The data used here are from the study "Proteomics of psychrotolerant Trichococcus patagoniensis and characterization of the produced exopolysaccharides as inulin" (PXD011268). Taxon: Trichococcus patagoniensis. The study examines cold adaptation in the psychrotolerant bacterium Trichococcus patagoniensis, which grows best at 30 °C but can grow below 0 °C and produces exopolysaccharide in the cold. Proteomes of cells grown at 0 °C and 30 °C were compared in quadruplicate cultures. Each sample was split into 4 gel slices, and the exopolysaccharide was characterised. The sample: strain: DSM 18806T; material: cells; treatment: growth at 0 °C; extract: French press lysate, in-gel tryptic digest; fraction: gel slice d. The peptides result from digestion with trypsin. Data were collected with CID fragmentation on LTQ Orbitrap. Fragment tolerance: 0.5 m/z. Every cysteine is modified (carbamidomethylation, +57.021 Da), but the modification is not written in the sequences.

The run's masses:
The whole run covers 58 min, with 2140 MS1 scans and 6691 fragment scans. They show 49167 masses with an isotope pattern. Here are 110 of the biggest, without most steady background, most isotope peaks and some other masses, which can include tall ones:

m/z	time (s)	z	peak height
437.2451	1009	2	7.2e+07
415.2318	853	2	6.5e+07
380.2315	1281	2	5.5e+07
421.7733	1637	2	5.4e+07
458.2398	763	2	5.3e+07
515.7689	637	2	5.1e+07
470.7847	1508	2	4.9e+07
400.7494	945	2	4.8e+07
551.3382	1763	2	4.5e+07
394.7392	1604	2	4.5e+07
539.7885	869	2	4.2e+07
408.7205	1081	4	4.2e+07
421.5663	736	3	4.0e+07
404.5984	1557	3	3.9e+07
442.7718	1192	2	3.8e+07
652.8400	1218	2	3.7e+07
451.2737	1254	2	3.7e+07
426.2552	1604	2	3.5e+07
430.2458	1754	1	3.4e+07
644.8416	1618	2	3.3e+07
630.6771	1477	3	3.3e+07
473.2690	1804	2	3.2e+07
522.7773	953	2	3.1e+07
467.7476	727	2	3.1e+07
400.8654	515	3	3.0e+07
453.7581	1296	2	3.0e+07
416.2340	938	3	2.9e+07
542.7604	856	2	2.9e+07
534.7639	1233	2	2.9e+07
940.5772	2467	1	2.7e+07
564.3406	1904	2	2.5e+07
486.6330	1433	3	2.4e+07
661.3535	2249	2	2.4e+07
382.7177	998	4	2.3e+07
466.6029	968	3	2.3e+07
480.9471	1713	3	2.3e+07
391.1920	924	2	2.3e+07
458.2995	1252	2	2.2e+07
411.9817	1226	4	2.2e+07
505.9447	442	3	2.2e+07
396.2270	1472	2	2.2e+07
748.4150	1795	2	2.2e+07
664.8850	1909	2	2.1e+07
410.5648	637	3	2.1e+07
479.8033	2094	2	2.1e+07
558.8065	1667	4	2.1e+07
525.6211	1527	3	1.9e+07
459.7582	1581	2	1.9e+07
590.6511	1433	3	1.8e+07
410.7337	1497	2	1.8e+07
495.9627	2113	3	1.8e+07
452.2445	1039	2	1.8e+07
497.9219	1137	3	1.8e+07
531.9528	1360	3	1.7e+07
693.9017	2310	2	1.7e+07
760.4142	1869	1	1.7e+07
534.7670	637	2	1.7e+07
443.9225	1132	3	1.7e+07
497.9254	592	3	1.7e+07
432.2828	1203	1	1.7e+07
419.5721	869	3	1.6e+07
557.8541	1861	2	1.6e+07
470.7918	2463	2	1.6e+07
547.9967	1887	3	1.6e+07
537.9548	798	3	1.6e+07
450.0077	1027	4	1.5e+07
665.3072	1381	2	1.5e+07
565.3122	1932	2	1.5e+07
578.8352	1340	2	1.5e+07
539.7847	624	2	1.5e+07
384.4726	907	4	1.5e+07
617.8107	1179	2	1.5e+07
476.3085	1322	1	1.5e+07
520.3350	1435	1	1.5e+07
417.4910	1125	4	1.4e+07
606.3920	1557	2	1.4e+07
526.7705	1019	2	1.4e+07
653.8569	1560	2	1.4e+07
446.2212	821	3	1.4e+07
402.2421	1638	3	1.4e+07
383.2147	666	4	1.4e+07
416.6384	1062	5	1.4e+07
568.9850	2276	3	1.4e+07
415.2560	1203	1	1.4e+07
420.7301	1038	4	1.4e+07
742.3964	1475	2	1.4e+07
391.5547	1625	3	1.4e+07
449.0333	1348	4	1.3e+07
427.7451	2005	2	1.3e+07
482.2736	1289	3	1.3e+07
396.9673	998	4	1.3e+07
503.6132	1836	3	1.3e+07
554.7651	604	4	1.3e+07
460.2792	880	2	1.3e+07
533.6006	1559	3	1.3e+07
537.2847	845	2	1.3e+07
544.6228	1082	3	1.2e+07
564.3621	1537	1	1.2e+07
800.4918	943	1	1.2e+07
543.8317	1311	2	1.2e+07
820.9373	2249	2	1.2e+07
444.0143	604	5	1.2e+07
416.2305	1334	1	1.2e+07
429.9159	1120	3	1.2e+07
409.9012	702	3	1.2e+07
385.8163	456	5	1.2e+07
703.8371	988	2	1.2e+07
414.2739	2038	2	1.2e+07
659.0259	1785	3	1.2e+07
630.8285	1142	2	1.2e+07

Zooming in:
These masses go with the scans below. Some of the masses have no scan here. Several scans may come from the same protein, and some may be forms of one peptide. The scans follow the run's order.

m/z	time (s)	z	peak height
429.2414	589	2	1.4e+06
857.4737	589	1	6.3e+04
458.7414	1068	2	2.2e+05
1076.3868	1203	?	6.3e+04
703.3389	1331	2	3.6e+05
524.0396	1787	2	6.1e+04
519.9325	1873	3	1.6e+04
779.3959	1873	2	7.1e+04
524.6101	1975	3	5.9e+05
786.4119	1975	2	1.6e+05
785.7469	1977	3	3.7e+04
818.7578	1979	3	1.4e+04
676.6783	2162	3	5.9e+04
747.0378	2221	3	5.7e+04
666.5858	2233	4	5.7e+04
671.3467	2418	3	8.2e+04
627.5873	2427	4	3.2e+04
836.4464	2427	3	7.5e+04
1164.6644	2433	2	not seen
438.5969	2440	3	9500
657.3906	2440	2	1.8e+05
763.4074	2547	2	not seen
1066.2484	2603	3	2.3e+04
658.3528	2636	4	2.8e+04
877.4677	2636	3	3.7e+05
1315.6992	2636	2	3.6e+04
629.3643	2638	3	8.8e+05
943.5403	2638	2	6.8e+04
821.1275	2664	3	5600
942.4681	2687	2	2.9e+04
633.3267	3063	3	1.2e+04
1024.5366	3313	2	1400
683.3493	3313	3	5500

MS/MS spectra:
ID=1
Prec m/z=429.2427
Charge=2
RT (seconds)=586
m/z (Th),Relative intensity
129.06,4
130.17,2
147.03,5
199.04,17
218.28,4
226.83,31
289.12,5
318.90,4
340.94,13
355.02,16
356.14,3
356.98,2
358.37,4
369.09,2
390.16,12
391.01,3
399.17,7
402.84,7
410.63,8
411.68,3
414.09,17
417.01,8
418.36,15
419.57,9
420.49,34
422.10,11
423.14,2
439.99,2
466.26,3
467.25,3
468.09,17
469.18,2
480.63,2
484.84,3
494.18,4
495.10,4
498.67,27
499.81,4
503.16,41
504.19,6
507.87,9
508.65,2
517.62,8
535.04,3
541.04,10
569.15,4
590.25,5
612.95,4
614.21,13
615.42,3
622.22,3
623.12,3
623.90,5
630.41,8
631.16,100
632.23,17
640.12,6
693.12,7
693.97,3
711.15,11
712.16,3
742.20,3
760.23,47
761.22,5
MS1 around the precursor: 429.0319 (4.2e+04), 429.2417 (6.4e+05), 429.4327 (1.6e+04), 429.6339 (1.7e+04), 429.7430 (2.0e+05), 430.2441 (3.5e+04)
Annotated peaks:
mz,ion
631.16,y6
760.23,y7
503.16,y5
420.49,parent-H2O 2+
226.83,b2
199.04,a2
632.23,y6 isotope
468.09,b4
355.02,b3
614.21,y6-NH3
390.16,y4
711.15,b7
693.12,b7-H2O
504.19,y5 isotope
640.12,b6
147.03,y1
761.22,y7 isotope
289.12,y3
569.15,b5
391.01,y4 isotope
742.20,y7-H2O
622.22,b6-H2O
693.97,b7-H2O isotope
356.14,b3 isotope
712.16,b7 isotope
469.18,b4 isotope
ID: PEQITAAK [very strong]
Source protein: Large ribosomal subunit protein uL22 (rplV, A0A2T5IP96)

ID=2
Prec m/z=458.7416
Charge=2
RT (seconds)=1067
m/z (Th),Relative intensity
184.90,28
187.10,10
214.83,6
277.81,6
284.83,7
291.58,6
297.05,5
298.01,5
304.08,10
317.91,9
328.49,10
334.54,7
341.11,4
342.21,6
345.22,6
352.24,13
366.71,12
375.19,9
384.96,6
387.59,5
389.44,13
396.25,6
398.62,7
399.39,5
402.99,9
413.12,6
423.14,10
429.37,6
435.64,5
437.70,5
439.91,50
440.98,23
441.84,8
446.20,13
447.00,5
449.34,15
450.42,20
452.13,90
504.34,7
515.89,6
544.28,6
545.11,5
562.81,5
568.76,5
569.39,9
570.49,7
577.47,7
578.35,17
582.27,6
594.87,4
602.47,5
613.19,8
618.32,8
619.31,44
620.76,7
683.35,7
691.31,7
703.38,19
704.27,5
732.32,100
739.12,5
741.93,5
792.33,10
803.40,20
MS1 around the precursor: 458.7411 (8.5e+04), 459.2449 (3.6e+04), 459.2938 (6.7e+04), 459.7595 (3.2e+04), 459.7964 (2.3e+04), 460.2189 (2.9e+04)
Annotated peaks:
mz,ion
732.32,y6
619.31,y5
184.90,b2
803.40,y7
366.71,y6 2+
304.08,y2
375.19,y3
613.19,b6
504.34,y4
413.12,b4
ID: IALDEAER [very strong]
Source protein: 3-hydroxyisobutyrate dehydrogenase (C8U37_10194, A0A2T5IR08)

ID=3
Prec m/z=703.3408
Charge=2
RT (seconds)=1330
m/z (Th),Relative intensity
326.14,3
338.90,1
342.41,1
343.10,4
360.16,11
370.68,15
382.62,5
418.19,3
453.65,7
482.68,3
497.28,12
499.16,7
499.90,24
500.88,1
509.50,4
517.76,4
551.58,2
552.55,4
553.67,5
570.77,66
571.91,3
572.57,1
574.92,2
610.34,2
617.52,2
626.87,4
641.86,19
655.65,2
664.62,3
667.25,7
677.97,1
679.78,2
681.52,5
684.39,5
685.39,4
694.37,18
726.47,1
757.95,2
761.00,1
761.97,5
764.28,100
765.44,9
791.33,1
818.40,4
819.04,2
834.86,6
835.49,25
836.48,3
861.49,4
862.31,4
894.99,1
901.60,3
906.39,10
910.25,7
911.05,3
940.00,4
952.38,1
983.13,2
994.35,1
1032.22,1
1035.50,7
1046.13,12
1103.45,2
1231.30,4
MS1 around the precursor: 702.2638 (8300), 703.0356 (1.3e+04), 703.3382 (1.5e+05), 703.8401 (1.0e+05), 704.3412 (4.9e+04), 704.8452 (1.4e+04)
Annotated peaks: nothing assigned
ID: no peptide assigned

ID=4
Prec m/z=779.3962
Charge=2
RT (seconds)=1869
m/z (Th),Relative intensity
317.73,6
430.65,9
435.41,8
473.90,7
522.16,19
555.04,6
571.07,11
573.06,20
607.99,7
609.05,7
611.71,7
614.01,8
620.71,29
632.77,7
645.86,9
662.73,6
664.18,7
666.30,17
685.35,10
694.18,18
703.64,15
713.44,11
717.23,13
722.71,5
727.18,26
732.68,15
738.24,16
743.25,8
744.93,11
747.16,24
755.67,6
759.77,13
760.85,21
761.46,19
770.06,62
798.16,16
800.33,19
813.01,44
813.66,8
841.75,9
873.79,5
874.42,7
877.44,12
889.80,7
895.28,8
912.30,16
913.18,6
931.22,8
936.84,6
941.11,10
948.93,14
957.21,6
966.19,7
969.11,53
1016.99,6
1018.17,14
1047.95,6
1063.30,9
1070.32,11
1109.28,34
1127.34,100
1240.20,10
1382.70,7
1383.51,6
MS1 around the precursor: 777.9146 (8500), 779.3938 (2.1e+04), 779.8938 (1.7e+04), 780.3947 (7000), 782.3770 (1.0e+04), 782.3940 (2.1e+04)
Annotated peaks:
mz,ion
1127.34,y11
770.06,parent-H2O 2+
969.11,y9
813.01,y7
620.71,y12 2+
727.18,b8-H2O
522.16,y4
694.18,y13 2+
666.30,y6
912.30,y8
1070.32,y10
571.07,b6-H2O
685.35,y13-H2O 2+
931.22,b10-H2O
895.28,y8-NH3
874.42,b9-H2O
609.05,y5
611.71,y12-H2O 2+
913.18,y8 isotope
722.71,y14 2+
ID: IGFIGTGVM[+15.9949]GSSM[+15.9949]IR [very strong]
Source protein: 3-hydroxyisobutyrate dehydrogenase (C8U37_10194, A0A2T5IR08)

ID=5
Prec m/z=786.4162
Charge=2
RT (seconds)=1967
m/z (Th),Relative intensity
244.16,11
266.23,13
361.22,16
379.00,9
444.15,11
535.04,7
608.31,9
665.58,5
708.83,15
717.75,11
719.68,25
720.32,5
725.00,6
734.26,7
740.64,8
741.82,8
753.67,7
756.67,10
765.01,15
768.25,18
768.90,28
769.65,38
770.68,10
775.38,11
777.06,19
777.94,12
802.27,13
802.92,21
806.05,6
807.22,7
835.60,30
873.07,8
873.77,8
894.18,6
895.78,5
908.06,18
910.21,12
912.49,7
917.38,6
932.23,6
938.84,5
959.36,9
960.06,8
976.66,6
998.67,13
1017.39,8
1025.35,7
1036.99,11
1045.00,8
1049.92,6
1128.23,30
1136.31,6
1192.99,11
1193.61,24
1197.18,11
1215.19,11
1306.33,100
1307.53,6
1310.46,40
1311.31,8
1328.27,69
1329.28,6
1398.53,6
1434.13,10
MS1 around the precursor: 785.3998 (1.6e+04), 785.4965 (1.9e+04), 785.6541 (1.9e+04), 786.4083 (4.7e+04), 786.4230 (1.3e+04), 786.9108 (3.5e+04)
Annotated peaks:
mz,ion
1306.33,y12
1328.27,b12
1310.46,b12-H2O
1128.23,b10
777.06,parent-H2O 2+
908.06,y8
765.01,b7
1197.18,b11-H2O
1215.19,b11
444.15,y4
717.75,y13 2+
379.00,b3
535.04,b5
807.22,y7
1329.28,b12 isotope
894.18,b8-H2O
1136.31,y10
ID: HQLGVETFTDSIPK [very strong]
Source protein: ATP phosphoribosyltransferase regulatory subunit (C8U37_12037, A0A2T5IDA1)

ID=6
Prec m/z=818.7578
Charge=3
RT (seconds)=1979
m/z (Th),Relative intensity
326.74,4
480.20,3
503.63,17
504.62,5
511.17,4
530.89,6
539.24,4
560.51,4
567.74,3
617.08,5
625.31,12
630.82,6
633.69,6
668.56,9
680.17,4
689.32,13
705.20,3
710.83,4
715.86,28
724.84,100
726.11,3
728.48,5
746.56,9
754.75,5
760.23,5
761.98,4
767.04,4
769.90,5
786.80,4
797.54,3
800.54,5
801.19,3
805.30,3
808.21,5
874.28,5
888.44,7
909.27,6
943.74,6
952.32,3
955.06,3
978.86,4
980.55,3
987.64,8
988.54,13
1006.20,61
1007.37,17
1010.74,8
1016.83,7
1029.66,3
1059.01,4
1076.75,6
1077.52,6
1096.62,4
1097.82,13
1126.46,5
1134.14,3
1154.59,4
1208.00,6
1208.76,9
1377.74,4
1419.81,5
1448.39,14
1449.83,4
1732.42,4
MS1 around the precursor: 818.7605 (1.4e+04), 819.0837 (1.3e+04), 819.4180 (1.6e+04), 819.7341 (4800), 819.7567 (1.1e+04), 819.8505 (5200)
Annotated peaks:
mz,ion
724.84,b14 2+
1006.20,y9
715.86,b14-H2O 2+
1007.37,y9 isotope
503.63,y9 2+
1448.39,b14
1097.82,b21 2+
689.32,b13 2+
625.31,b12 2+
888.44,b17 2+
909.27,y8
808.21,y7
874.28,b9
1154.59,b22 2+
539.24,y10 2+
480.20,y4
952.32,b18 2+
567.74,b11 2+
ID: LGADHPLIGLM[+15.9949]DQAPTEQAGYLK [very strong]
Source protein: ATP phosphoribosyltransferase regulatory subunit (C8U37_12037, A0A2T5IDA1)

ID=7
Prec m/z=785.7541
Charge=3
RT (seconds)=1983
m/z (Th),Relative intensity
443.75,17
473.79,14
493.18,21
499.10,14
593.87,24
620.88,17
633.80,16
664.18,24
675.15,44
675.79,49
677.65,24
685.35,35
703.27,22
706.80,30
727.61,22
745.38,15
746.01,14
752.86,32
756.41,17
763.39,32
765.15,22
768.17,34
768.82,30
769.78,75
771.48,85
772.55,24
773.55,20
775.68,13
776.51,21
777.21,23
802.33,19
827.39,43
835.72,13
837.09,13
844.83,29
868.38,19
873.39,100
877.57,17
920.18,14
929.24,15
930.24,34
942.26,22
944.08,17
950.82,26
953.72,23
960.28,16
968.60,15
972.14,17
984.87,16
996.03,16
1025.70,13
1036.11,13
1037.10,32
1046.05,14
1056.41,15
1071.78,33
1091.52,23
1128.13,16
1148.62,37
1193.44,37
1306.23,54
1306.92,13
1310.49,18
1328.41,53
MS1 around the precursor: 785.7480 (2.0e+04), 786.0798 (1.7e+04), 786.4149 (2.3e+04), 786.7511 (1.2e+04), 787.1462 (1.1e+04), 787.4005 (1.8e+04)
Annotated peaks:
mz,ion
873.39,y16 2+
675.15,y6
1071.78,y20 2+
752.86,y21 3+
844.83,y15 2+
1091.52,b21 2+
620.88,y11 2+
1036.11,y19 2+
ID: VNANVLGAVYNRVPVNAEDANR [strong]
Source protein: non-specific protein-tyrosine kinase (C8U37_102130, A0A2T5IQC1)

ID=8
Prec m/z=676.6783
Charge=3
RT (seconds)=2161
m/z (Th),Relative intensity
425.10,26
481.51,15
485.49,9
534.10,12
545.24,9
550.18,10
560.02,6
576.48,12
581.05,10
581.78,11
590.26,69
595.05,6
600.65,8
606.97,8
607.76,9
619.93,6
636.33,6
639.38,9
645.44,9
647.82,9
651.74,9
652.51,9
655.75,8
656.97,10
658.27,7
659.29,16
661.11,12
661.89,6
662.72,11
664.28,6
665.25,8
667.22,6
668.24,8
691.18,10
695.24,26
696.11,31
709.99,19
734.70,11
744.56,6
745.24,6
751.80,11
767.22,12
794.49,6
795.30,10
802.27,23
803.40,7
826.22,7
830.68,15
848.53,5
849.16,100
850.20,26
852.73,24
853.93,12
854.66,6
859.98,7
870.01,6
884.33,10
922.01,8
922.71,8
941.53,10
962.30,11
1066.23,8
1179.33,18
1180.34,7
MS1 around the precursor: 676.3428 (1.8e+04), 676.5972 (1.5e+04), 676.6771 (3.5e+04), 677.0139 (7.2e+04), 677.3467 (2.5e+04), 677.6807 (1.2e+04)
Annotated peaks:
mz,ion
849.16,y7
590.26,b11 2+
695.24,b13 2+
850.20,y7 isotope
425.10,y7 2+
1179.33,b11
661.11,y12 2+
534.10,b10 2+
962.30,y8
734.70,y13 2+
941.53,b17 2+ or y17-H2O 2+
1066.23,b10
826.22,b15 2+
1180.34,b11 isotope
560.02,b5
ID: KNGFIFSSGQLPIDM[+15.9949]ETK [strong]
Source protein: 2-iminobutanoate/2-iminopropanoate deaminase (C8U37_10514, A0A2T5IMY2)

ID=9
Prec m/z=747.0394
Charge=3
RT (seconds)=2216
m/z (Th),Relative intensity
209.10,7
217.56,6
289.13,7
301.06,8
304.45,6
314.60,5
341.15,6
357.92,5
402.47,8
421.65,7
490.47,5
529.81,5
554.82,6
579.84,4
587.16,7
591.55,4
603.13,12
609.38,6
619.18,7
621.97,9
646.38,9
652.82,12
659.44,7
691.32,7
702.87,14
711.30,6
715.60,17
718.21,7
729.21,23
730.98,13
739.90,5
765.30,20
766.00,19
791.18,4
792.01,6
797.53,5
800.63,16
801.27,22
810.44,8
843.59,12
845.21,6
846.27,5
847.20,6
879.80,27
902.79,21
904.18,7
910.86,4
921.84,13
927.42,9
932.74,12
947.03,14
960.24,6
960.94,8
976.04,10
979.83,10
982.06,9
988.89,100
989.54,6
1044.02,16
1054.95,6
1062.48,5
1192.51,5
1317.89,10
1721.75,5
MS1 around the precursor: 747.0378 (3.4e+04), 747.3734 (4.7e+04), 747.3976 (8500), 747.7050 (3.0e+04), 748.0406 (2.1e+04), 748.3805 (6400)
Annotated peaks:
mz,ion
988.89,y20 2+
801.27,y16 2+
902.79,y18 2+
765.30,y15 2+
715.60,y14 2+
603.13,b12 2+
1317.89,y13
659.44,y13 2+
587.16,y6
792.01,y16-H2O 2+
1721.75,b17-H2O
791.18,b8-H2O
ID: MMGDGFAVIPADGNIYSPAKGK [strong]
Source protein: PTS system glucose-specific IIA component (C8U37_105127, A0A2T5IN44)

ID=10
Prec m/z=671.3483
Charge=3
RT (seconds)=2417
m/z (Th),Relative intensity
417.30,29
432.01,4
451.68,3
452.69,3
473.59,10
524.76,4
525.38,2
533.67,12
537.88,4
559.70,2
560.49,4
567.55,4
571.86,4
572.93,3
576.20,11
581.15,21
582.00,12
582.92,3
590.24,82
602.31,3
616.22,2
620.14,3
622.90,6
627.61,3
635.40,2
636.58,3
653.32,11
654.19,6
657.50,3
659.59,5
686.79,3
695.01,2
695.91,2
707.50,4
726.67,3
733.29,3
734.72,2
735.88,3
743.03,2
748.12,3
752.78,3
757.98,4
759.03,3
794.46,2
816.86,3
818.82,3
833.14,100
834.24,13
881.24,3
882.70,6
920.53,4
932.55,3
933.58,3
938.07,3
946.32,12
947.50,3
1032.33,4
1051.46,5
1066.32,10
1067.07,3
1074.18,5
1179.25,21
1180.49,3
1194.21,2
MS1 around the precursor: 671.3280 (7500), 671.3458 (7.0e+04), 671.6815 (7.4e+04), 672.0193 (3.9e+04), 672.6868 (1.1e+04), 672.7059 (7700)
Relative to scan 8, the neutral mass is about 15.99 Da lighter. Shared peaks include that scan's b10, b10 2+, b11 and b11 2+. Shifted by that mass, divided by the ion's charge: that scan's y7 to 833.14, y7 2+ to 417.30, y8 to 946.32, y12 2+ to 653.32, y13 2+ to 726.67.
Annotated peaks:
mz,ion
833.14,y7
590.24,b11 2+
417.30,y7 2+
581.15,b11-H2O 2+
1179.25,b11
834.24,y7 isotope
946.32,y8
533.67,b10 2+
653.32,y12 2+
1066.32,b10
473.59,y8 2+
726.67,y13 2+
947.50,y8 isotope
881.24,b8
752.78,b14 2+
ID: KNGFIFSSGQLPIDMETK [very strong]
Source protein: 2-iminobutanoate/2-iminopropanoate deaminase (C8U37_10514, A0A2T5IMY2)

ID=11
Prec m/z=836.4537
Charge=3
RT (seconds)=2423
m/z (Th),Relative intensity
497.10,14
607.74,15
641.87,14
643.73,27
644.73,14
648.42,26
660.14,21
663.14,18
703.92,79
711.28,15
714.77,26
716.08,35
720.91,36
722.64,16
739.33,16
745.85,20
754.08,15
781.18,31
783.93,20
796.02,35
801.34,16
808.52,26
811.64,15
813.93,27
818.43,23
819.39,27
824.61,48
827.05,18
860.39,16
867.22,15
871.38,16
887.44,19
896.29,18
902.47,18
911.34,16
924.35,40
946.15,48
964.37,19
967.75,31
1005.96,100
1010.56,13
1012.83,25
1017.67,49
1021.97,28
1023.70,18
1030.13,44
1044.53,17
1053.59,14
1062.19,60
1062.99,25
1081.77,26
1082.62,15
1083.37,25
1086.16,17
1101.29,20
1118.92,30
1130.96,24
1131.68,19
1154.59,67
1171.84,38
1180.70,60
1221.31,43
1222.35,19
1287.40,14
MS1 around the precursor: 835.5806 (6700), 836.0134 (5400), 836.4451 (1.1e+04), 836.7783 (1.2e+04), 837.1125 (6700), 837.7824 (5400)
Annotated peaks:
mz,ion
1005.96,y19 2+
703.92,y14 2+
1154.59,y22 2+
1062.19,y20 2+
1180.70,b23 2+
946.15,y9
1030.13,b9
1221.31,y12
924.35,y18 2+
716.08,y7
796.02,y16 2+
781.18,b15 2+
1118.92,y21 2+
643.73,b12 2+
1083.37,b10-H2O
660.14,b6
745.85,b14 2+
1101.29,b10
1131.68,b22 2+
1222.35,y12 isotope
896.29,b17 2+
739.33,y15 2+
497.10,b5
ID: QAALLYEQLAGKGFADDGTQALVK [very strong]
Source protein: 3-hydroxyisobutyrate dehydrogenase (C8U37_10194, A0A2T5IR08)

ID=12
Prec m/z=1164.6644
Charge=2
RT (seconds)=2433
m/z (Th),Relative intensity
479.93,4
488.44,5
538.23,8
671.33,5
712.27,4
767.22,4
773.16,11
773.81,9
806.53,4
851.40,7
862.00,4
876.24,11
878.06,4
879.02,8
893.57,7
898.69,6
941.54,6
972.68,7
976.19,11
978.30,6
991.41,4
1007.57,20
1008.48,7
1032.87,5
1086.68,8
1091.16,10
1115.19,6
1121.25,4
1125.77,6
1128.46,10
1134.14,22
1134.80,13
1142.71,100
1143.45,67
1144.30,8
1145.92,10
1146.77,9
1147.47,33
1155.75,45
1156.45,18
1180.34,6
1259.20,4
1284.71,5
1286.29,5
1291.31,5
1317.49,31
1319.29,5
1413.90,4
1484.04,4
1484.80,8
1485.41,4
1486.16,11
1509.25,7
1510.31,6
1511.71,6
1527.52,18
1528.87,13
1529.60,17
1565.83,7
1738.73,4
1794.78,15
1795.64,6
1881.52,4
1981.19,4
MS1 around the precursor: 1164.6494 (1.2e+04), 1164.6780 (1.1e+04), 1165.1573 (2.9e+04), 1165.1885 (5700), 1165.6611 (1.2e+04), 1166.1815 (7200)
Annotated peaks:
mz,ion
1155.75,parent-H2O 2+
1007.57,y8
1156.45,parent-NH3 2+
773.16,y13 2+
1008.48,y8 isotope
851.40,y7
671.33,b8
488.44,y4
878.06,y15 2+
1981.19,y18-NH3
ID: TGATVSGPIPLPTERSLYTVIR [strong]
Source protein: Small ribosomal subunit protein uS10 (rpsJ, A0A2T5IPA1)

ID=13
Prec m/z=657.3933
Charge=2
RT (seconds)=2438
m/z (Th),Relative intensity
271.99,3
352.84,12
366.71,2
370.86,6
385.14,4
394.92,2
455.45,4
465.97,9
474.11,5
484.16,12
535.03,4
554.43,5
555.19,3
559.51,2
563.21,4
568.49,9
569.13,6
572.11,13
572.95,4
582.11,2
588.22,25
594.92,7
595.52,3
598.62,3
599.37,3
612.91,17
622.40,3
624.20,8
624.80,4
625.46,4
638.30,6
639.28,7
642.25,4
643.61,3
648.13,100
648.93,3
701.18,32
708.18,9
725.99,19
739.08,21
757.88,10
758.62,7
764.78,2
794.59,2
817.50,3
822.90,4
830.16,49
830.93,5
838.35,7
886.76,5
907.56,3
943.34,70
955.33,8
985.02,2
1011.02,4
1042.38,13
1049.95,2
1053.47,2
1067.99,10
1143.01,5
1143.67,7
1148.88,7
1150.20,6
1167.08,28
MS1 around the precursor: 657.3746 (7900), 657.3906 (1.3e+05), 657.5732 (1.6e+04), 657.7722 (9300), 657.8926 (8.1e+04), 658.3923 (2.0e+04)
Annotated peaks:
mz,ion
648.13,parent-H2O 2+
943.34,y8
830.16,y7
701.18,y6
588.22,y5
725.99,b7
612.91,b6
1042.38,y9
572.11,y10 2+
484.16,b5
352.84,b4-H2O
465.97,b5-H2O
708.18,b7-H2O
955.33,b9
474.11,y4
271.99,b3
ID: VATVLELNDLVK [very strong]
Source protein: Large ribosomal subunit protein bL12 (rplL, A0A2T5IJF2)

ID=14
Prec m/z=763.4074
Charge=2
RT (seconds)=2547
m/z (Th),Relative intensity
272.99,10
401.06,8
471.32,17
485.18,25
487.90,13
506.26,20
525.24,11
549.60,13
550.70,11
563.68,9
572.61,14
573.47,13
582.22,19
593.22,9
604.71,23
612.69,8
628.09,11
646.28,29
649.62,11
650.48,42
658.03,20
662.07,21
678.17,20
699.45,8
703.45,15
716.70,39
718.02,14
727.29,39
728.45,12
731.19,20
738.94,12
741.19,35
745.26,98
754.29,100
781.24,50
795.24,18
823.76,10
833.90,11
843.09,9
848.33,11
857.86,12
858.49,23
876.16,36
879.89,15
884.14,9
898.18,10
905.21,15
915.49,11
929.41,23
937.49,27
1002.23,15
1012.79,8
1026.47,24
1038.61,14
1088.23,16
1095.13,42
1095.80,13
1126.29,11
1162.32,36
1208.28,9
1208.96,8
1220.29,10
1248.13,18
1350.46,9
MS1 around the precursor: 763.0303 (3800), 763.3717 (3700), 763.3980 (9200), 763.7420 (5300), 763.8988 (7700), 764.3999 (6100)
Against scan 4, the neutral mass is about 31.98 Da lighter. Moved by the same mass, divided by the ion's charge: that scan's y7 to 781.24, y9 to 937.49, y10 to 1038.61, y11 to 1095.13, y12 2+ to 604.71.
Annotated peaks:
mz,ion
754.29,parent-H2O 2+
745.26,b8
781.24,y7
1095.13,y11
650.48,y6
727.29,b8-H2O
876.16,b9
646.28,b7
937.49,y9
604.71,y12 2+
858.49,b9-H2O
506.26,y4
678.17,y13 2+
1038.61,y10
728.45,b8-H2O isotope
915.49,b10-H2O
593.22,y5
1208.28,y12
401.06,y3-H2O
ID: IGFIGTGVMGSSMIR [very strong]
Source protein: 3-hydroxyisobutyrate dehydrogenase (C8U37_10194, A0A2T5IR08)

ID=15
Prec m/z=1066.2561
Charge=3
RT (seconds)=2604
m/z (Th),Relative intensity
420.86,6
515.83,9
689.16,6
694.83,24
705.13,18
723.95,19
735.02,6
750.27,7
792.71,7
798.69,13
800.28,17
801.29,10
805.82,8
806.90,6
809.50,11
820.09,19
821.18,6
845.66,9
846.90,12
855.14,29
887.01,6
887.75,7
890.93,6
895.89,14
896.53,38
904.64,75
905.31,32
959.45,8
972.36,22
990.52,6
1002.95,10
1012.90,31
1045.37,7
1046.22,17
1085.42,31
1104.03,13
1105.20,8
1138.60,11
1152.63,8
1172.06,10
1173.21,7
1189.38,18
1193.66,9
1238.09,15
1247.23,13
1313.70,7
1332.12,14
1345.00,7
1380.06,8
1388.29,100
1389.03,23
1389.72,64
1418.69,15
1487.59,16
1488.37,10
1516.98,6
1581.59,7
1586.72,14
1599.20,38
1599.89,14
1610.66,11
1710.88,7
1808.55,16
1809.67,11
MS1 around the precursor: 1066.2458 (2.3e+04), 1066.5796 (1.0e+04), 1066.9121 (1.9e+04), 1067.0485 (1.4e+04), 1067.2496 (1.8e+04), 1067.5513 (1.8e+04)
Annotated peaks:
mz,ion
1388.29,y13
904.64,b17 2+
1012.90,y20 2+
1085.42,b9
855.14,b16 2+
694.83,y13 2+
972.36,y9-H2O
820.09,y7
705.13,y6
1189.38,b23 2+
1046.22,b20 2+
1487.59,y14
1418.69,b27 2+
1238.09,b24-NH3 2+ or b24-H2O 2+
1586.72,y15
895.89,b17-H2O 2+
1104.03,b21 2+
846.90,b16-NH3 2+ or b16-H2O 2+
809.50,b7
1610.66,b15
1002.95,b19 2+
1380.06,y26 2+
805.82,b15 2+
1345.00,b26 2+
821.18,y7 isotope
ID: LPVEKEILYSPANGVVVPVSDVADPVFSQK [strong]
Source protein: PTS system glucose-specific IIA component (C8U37_105127, A0A2T5IN44)

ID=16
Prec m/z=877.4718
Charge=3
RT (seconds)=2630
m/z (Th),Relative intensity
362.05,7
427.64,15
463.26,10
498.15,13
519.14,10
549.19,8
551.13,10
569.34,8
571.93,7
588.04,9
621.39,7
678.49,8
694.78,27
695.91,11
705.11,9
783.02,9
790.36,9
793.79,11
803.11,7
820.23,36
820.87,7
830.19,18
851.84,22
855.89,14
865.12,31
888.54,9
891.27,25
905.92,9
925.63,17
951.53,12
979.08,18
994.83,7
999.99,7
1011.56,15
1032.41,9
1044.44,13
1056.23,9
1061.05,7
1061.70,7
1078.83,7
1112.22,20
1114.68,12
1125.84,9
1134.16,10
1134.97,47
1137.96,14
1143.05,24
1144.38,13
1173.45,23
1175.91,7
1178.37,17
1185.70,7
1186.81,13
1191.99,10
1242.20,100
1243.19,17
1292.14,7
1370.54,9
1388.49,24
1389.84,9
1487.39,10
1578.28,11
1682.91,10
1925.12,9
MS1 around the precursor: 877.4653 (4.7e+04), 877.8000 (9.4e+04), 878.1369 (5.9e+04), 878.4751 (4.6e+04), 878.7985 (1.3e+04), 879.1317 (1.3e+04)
Against scan 15, this peptide measures about 566.35 Da lighter. Shared peaks include scan 15's y6, y7, y13, y13 2+ and y14. Moved by the same mass, divided by the ion's charge: that scan's b9 to 519.14 (b4 here), b15 to 1044.44 (b10 here), b21 2+ to 820.87 (b16 2+ here), b23 2+ to 905.92 (b18 2+ here), b26 2+ to 1061.70 (b21 2+ here).
Annotated peaks:
mz,ion
1242.20,b24 2+ or y24-H2O 2+
1134.97,b22 2+
820.23,y7
694.78,y13 2+
891.27,y8
1388.49,y13
1178.37,b23 2+
1137.96,y22 2+
1044.44,b10
793.79,y15 2+
1487.39,y14
519.14,b4
1056.23,y21 2+
1370.54,y13-H2O
1125.84,b22-H2O 2+
705.11,y6
905.92,b18 2+
803.11,y7-NH3
362.05,y3
1061.70,b21 2+
1185.70,y23-H2O 2+
820.87,b16 2+
ID: EILYSPANGVVVPVSDVADPVFSQK [strong]
Source protein: PTS system glucose-specific IIA component (C8U37_105127, A0A2T5IN44)

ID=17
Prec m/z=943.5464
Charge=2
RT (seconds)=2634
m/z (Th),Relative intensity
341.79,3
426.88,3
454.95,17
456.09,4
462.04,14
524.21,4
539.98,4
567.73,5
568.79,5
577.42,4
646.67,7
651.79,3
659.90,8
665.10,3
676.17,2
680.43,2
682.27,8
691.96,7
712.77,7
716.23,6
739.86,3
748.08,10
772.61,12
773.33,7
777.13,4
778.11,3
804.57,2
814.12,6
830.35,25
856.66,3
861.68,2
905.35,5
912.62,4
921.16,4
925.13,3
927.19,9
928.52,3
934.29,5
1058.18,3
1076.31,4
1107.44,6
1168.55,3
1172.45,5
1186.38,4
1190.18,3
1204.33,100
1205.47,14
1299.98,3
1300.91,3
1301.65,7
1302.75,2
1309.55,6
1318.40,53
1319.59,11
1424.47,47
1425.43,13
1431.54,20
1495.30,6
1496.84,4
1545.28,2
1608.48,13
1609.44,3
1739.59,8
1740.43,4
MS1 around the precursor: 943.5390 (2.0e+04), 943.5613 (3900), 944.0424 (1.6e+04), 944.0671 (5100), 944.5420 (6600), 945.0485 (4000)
Annotated peaks:
mz,ion
1204.33,y11
1318.40,y12
1424.47,b13
830.35,y15 2+
1431.54,y13
454.95,b4
1205.47,y11 isotope
462.04,y4
1425.43,b13 isotope
1608.48,b15
772.61,y14 2+
1319.59,y12 isotope
748.08,b14 2+
659.90,y12 2+
1739.59,b16
682.27,b6
1309.55,b12
716.23,y13 2+
1107.44,y10
934.29,parent-H2O 2+
905.35,y8
777.13,y7
456.09,b4 isotope
1186.38,y11-H2O
1740.43,b16 isotope
341.79,b3
1609.44,b15 isotope
665.10,b6-NH3
676.17,y6
ID: LIDIINPTTKTVDALMK [very strong]
Source protein: Small ribosomal subunit protein uS10 (rpsJ, A0A2T5IPA1)

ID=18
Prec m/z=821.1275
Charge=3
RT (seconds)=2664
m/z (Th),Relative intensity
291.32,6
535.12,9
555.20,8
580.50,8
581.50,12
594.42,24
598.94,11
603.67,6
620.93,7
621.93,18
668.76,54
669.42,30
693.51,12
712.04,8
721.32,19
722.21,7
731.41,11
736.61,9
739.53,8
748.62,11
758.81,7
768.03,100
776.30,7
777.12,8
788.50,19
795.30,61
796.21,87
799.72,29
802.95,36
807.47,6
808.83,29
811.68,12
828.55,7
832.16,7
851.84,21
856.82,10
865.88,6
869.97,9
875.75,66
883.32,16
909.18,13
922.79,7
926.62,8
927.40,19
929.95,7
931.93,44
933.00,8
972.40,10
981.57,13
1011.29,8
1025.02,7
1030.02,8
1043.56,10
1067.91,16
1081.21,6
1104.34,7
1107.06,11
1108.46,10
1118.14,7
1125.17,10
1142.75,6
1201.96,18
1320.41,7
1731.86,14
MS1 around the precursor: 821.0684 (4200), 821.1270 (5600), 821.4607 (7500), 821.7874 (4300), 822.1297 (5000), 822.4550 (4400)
Annotated peaks:
mz,ion
768.03,y14 2+
796.21,y15 2+
875.75,y17 2+
668.76,y12 2+
931.93,y18 2+
927.40,b10
621.93,y18 3+
981.57,y19 2+
731.41,y6
1025.02,y20 2+
922.79,b19 2+
865.88,b18 2+
1142.75,y10
ID: LADLSVLTGGPTPPNPAELLSSRR [strong]
Source protein: non-specific protein-tyrosine kinase (C8U37_102130, A0A2T5IQC1)

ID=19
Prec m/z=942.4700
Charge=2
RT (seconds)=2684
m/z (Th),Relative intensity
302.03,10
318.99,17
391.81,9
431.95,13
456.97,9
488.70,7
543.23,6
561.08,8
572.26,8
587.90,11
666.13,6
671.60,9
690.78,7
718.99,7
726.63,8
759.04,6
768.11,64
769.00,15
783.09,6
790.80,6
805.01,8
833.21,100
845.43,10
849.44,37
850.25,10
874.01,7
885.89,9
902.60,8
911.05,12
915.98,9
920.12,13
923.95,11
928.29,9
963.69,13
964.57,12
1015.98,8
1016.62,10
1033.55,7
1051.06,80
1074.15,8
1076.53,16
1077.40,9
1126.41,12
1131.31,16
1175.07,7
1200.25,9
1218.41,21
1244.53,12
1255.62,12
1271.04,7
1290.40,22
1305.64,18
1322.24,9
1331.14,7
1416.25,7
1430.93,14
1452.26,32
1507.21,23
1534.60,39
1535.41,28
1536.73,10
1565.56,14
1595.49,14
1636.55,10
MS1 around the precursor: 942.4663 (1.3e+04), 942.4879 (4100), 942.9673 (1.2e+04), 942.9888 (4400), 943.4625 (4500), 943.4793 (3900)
Relative to scan 10, the neutral mass is about 128.10 Da lighter. The peaks in common include scan 10's y7 and y13 2+. Shifted by that mass: that scan's b11 to 1051.06 (b10 here).
Annotated peaks:
mz,ion
833.21,y7
1051.06,b10
1452.26,y13
1218.41,y11
1305.64,y12
318.99,b3
1131.31,y10
1565.56,y14
431.95,b4
920.12,b9-H2O
1244.53,b12-NH3
1636.55,b15
302.03,b3-NH3
928.29,y8-H2O
726.63,y13 2+
561.08,b5-H2O
1074.15,y9
1033.55,b10-H2O
718.99,y6-NH3
783.09,y14 2+
666.13,b6
ID: NGFIFSSGQLPIDMETK [very strong]
Source protein: 2-iminobutanoate/2-iminopropanoate deaminase (C8U37_10514, A0A2T5IMY2)

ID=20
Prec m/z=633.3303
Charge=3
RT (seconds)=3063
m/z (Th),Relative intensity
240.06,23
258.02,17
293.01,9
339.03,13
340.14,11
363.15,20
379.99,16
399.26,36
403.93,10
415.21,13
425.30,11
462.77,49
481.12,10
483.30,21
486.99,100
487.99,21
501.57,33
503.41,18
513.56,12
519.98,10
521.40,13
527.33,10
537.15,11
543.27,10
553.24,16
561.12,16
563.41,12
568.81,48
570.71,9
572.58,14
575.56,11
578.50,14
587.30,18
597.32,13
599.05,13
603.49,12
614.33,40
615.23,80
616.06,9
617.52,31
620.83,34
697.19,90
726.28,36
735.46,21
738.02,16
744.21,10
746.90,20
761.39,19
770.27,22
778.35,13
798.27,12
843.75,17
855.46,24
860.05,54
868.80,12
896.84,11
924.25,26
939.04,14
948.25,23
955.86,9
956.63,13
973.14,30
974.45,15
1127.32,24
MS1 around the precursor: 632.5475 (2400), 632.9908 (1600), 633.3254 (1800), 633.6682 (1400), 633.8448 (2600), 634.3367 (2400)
Annotated peaks:
mz,ion
486.99,b8 2+
697.19,b6
860.05,b7
462.77,y7 2+
568.81,b9 2+
973.14,b8
924.25,y7
761.39,y6
258.02,y2-H2O
339.03,b3-H2O
403.93,y3
744.21,y6-NH3
ID: QVEVLQYIYEEVQEK at M+1 [strong]
Source protein: LexA repressor (lexA, A0A2T5IKB2)

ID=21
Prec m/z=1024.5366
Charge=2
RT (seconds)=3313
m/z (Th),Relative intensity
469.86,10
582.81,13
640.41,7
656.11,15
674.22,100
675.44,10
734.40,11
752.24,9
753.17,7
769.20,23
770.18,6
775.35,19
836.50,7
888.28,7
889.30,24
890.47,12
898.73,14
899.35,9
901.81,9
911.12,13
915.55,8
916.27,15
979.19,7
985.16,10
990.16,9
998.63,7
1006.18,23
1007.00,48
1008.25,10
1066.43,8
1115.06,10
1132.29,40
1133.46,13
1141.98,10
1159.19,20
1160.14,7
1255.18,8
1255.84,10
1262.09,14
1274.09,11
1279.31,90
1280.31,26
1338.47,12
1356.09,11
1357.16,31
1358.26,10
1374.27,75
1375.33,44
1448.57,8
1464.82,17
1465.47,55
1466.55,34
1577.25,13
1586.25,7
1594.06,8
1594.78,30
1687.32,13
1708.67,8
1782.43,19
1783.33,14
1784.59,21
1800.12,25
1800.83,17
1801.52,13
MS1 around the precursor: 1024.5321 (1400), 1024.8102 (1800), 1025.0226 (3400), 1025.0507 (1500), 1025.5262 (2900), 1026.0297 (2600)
Annotated peaks:
mz,ion
674.22,y6
1279.31,y11
1374.27,b11
1465.47,y12
1375.33,b11 isotope
1132.29,y10
1466.55,y12 isotope
1594.78,y13
1280.31,y11 isotope
889.30,y8
769.20,b6
1159.19,b9
775.35,y7
1800.83,b15
916.27,b7
656.11,y6-H2O
911.12,y15 2+
1133.46,y10 isotope
890.47,y8 isotope
752.24,b6-NH3
899.35,b7-NH3
1448.57,y12-NH3
1160.14,b9 isotope
888.28,a7
640.41,y11 2+
770.18,b6 isotope
ID: INLLEWFNENTPDTITK [strong]
Source protein: Uncharacterized protein (C8U37_106103, A0A2T5IMC7)

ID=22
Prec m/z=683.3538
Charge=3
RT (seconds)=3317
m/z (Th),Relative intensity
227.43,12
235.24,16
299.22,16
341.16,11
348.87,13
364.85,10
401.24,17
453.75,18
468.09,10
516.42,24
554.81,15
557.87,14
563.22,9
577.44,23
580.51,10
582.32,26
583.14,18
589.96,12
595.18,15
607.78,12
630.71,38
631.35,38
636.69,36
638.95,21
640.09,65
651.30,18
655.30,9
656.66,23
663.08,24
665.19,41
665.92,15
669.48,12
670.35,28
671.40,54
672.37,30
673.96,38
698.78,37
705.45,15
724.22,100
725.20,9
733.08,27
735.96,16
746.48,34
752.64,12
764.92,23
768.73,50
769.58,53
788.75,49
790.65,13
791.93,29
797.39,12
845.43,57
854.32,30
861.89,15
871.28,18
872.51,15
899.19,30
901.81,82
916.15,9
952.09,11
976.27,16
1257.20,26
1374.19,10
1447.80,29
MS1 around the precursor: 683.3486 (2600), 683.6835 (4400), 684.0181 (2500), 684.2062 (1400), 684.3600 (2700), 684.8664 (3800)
Annotated peaks:
mz,ion
640.09,y11 2+
769.58,b6
854.32,y14 2+
577.44,y5
557.87,y10-H2O 2+
341.16,b3
580.51,b9 2+
ID: INLLEWFNENTPDTITK [strong]
Source protein: Uncharacterized protein (C8U37_106103, A0A2T5IMC7)

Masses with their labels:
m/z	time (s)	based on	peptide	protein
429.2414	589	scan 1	PEQITAAK	rplV
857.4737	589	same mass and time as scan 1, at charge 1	PEQITAAK	rplV
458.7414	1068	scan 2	IALDEAER	3-hydroxyisobutyrate dehydrogenase (A0A2T5IR08)
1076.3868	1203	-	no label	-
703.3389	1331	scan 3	no label	-
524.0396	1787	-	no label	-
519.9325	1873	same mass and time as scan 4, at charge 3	IGFIGTGVM[+15.9949]GSSM[+15.9949]IR	3-hydroxyisobutyrate dehydrogenase (A0A2T5IR08)
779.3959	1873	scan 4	IGFIGTGVM[+15.9949]GSSM[+15.9949]IR	3-hydroxyisobutyrate dehydrogenase (A0A2T5IR08)
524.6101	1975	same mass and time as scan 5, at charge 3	HQLGVETFTDSIPK	ATP phosphoribosyltransferase regulatory subunit (A0A2T5IDA1)
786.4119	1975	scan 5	HQLGVETFTDSIPK	ATP phosphoribosyltransferase regulatory subunit (A0A2T5IDA1)
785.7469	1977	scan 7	VNANVLGAVYNRVPVNAEDANR	non-specific protein-tyrosine kinase (A0A2T5IQC1)
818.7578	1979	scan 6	LGADHPLIGLM[+15.9949]DQAPTEQAGYLK	ATP phosphoribosyltransferase regulatory subunit (A0A2T5IDA1)
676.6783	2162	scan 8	KNGFIFSSGQLPIDM[+15.9949]ETK	2-iminobutanoate/2-iminopropanoate deaminase (A0A2T5IMY2)
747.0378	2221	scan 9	MMGDGFAVIPADGNIYSPAKGK	PTS system glucose-specific IIA component (A0A2T5IN44)
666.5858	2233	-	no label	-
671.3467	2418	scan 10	KNGFIFSSGQLPIDMETK	2-iminobutanoate/2-iminopropanoate deaminase (A0A2T5IMY2)
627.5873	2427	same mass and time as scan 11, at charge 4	QAALLYEQLAGKGFADDGTQALVK	3-hydroxyisobutyrate dehydrogenase (A0A2T5IR08)
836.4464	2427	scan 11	QAALLYEQLAGKGFADDGTQALVK	3-hydroxyisobutyrate dehydrogenase (A0A2T5IR08)
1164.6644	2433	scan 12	TGATVSGPIPLPTERSLYTVIR	rpsJ
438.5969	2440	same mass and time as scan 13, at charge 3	VATVLELNDLVK	rplL
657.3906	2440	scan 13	VATVLELNDLVK	rplL
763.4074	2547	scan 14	IGFIGTGVMGSSMIR	3-hydroxyisobutyrate dehydrogenase (A0A2T5IR08)
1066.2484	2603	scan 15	LPVEKEILYSPANGVVVPVSDVADPVFSQK	PTS system glucose-specific IIA component (A0A2T5IN44)
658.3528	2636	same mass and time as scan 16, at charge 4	EILYSPANGVVVPVSDVADPVFSQK	PTS system glucose-specific IIA component (A0A2T5IN44)
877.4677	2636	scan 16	EILYSPANGVVVPVSDVADPVFSQK	PTS system glucose-specific IIA component (A0A2T5IN44)
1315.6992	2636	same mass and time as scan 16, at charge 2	EILYSPANGVVVPVSDVADPVFSQK	PTS system glucose-specific IIA component (A0A2T5IN44)
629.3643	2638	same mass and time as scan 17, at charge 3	LIDIINPTTKTVDALMK	rpsJ
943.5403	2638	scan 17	LIDIINPTTKTVDALMK	rpsJ
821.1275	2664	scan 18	LADLSVLTGGPTPPNPAELLSSRR	non-specific protein-tyrosine kinase (A0A2T5IQC1)
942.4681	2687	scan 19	NGFIFSSGQLPIDMETK	2-iminobutanoate/2-iminopropanoate deaminase (A0A2T5IMY2)
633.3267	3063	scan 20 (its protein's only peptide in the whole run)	QVEVLQYIYEEVQEK at M+1	lexA (rests on one peptide)
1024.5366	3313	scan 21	INLLEWFNENTPDTITK	Uncharacterized protein (A0A2T5IMC7)
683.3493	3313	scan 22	INLLEWFNENTPDTITK	Uncharacterized protein (A0A2T5IMC7)

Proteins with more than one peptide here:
- Scans 2, 4, 11 and 14: 3 peptides of 3-hydroxyisobutyrate dehydrogenase (C8U37_10194, A0A2T5IR08). These scans cover residues 4-18, 243-250 and 260-283 of its 288 residues.
- Scans 5 and 6: 2 peptides of ATP phosphoribosyltransferase regulatory subunit (C8U37_12037, A0A2T5IDA1). These scans cover residues 100-113 and 174-196 of its 272 residues.
- Scans 7 and 18: 2 peptides of non-specific protein-tyrosine kinase (C8U37_102130, A0A2T5IQC1). These scans cover residues 121-144 and 206-227 of its 235 residues.
- Scans 8, 10 and 19: 2 peptides of 2-iminobutanoate/2-iminopropanoate deaminase (C8U37_10514, A0A2T5IMY2). These scans cover residues 23-40 of its 125 residues.
- Scans 9, 15 and 16: 3 peptides of PTS system glucose-specific IIA component (C8U37_105127, A0A2T5IN44). These scans cover residues 14-65 of its 169 residues.
- Scans 12 and 17: 2 peptides of Small ribosomal subunit protein uS10 (rpsJ, A0A2T5IPA1). These scans cover residues 32-53 and 73-89 of its 102 residues.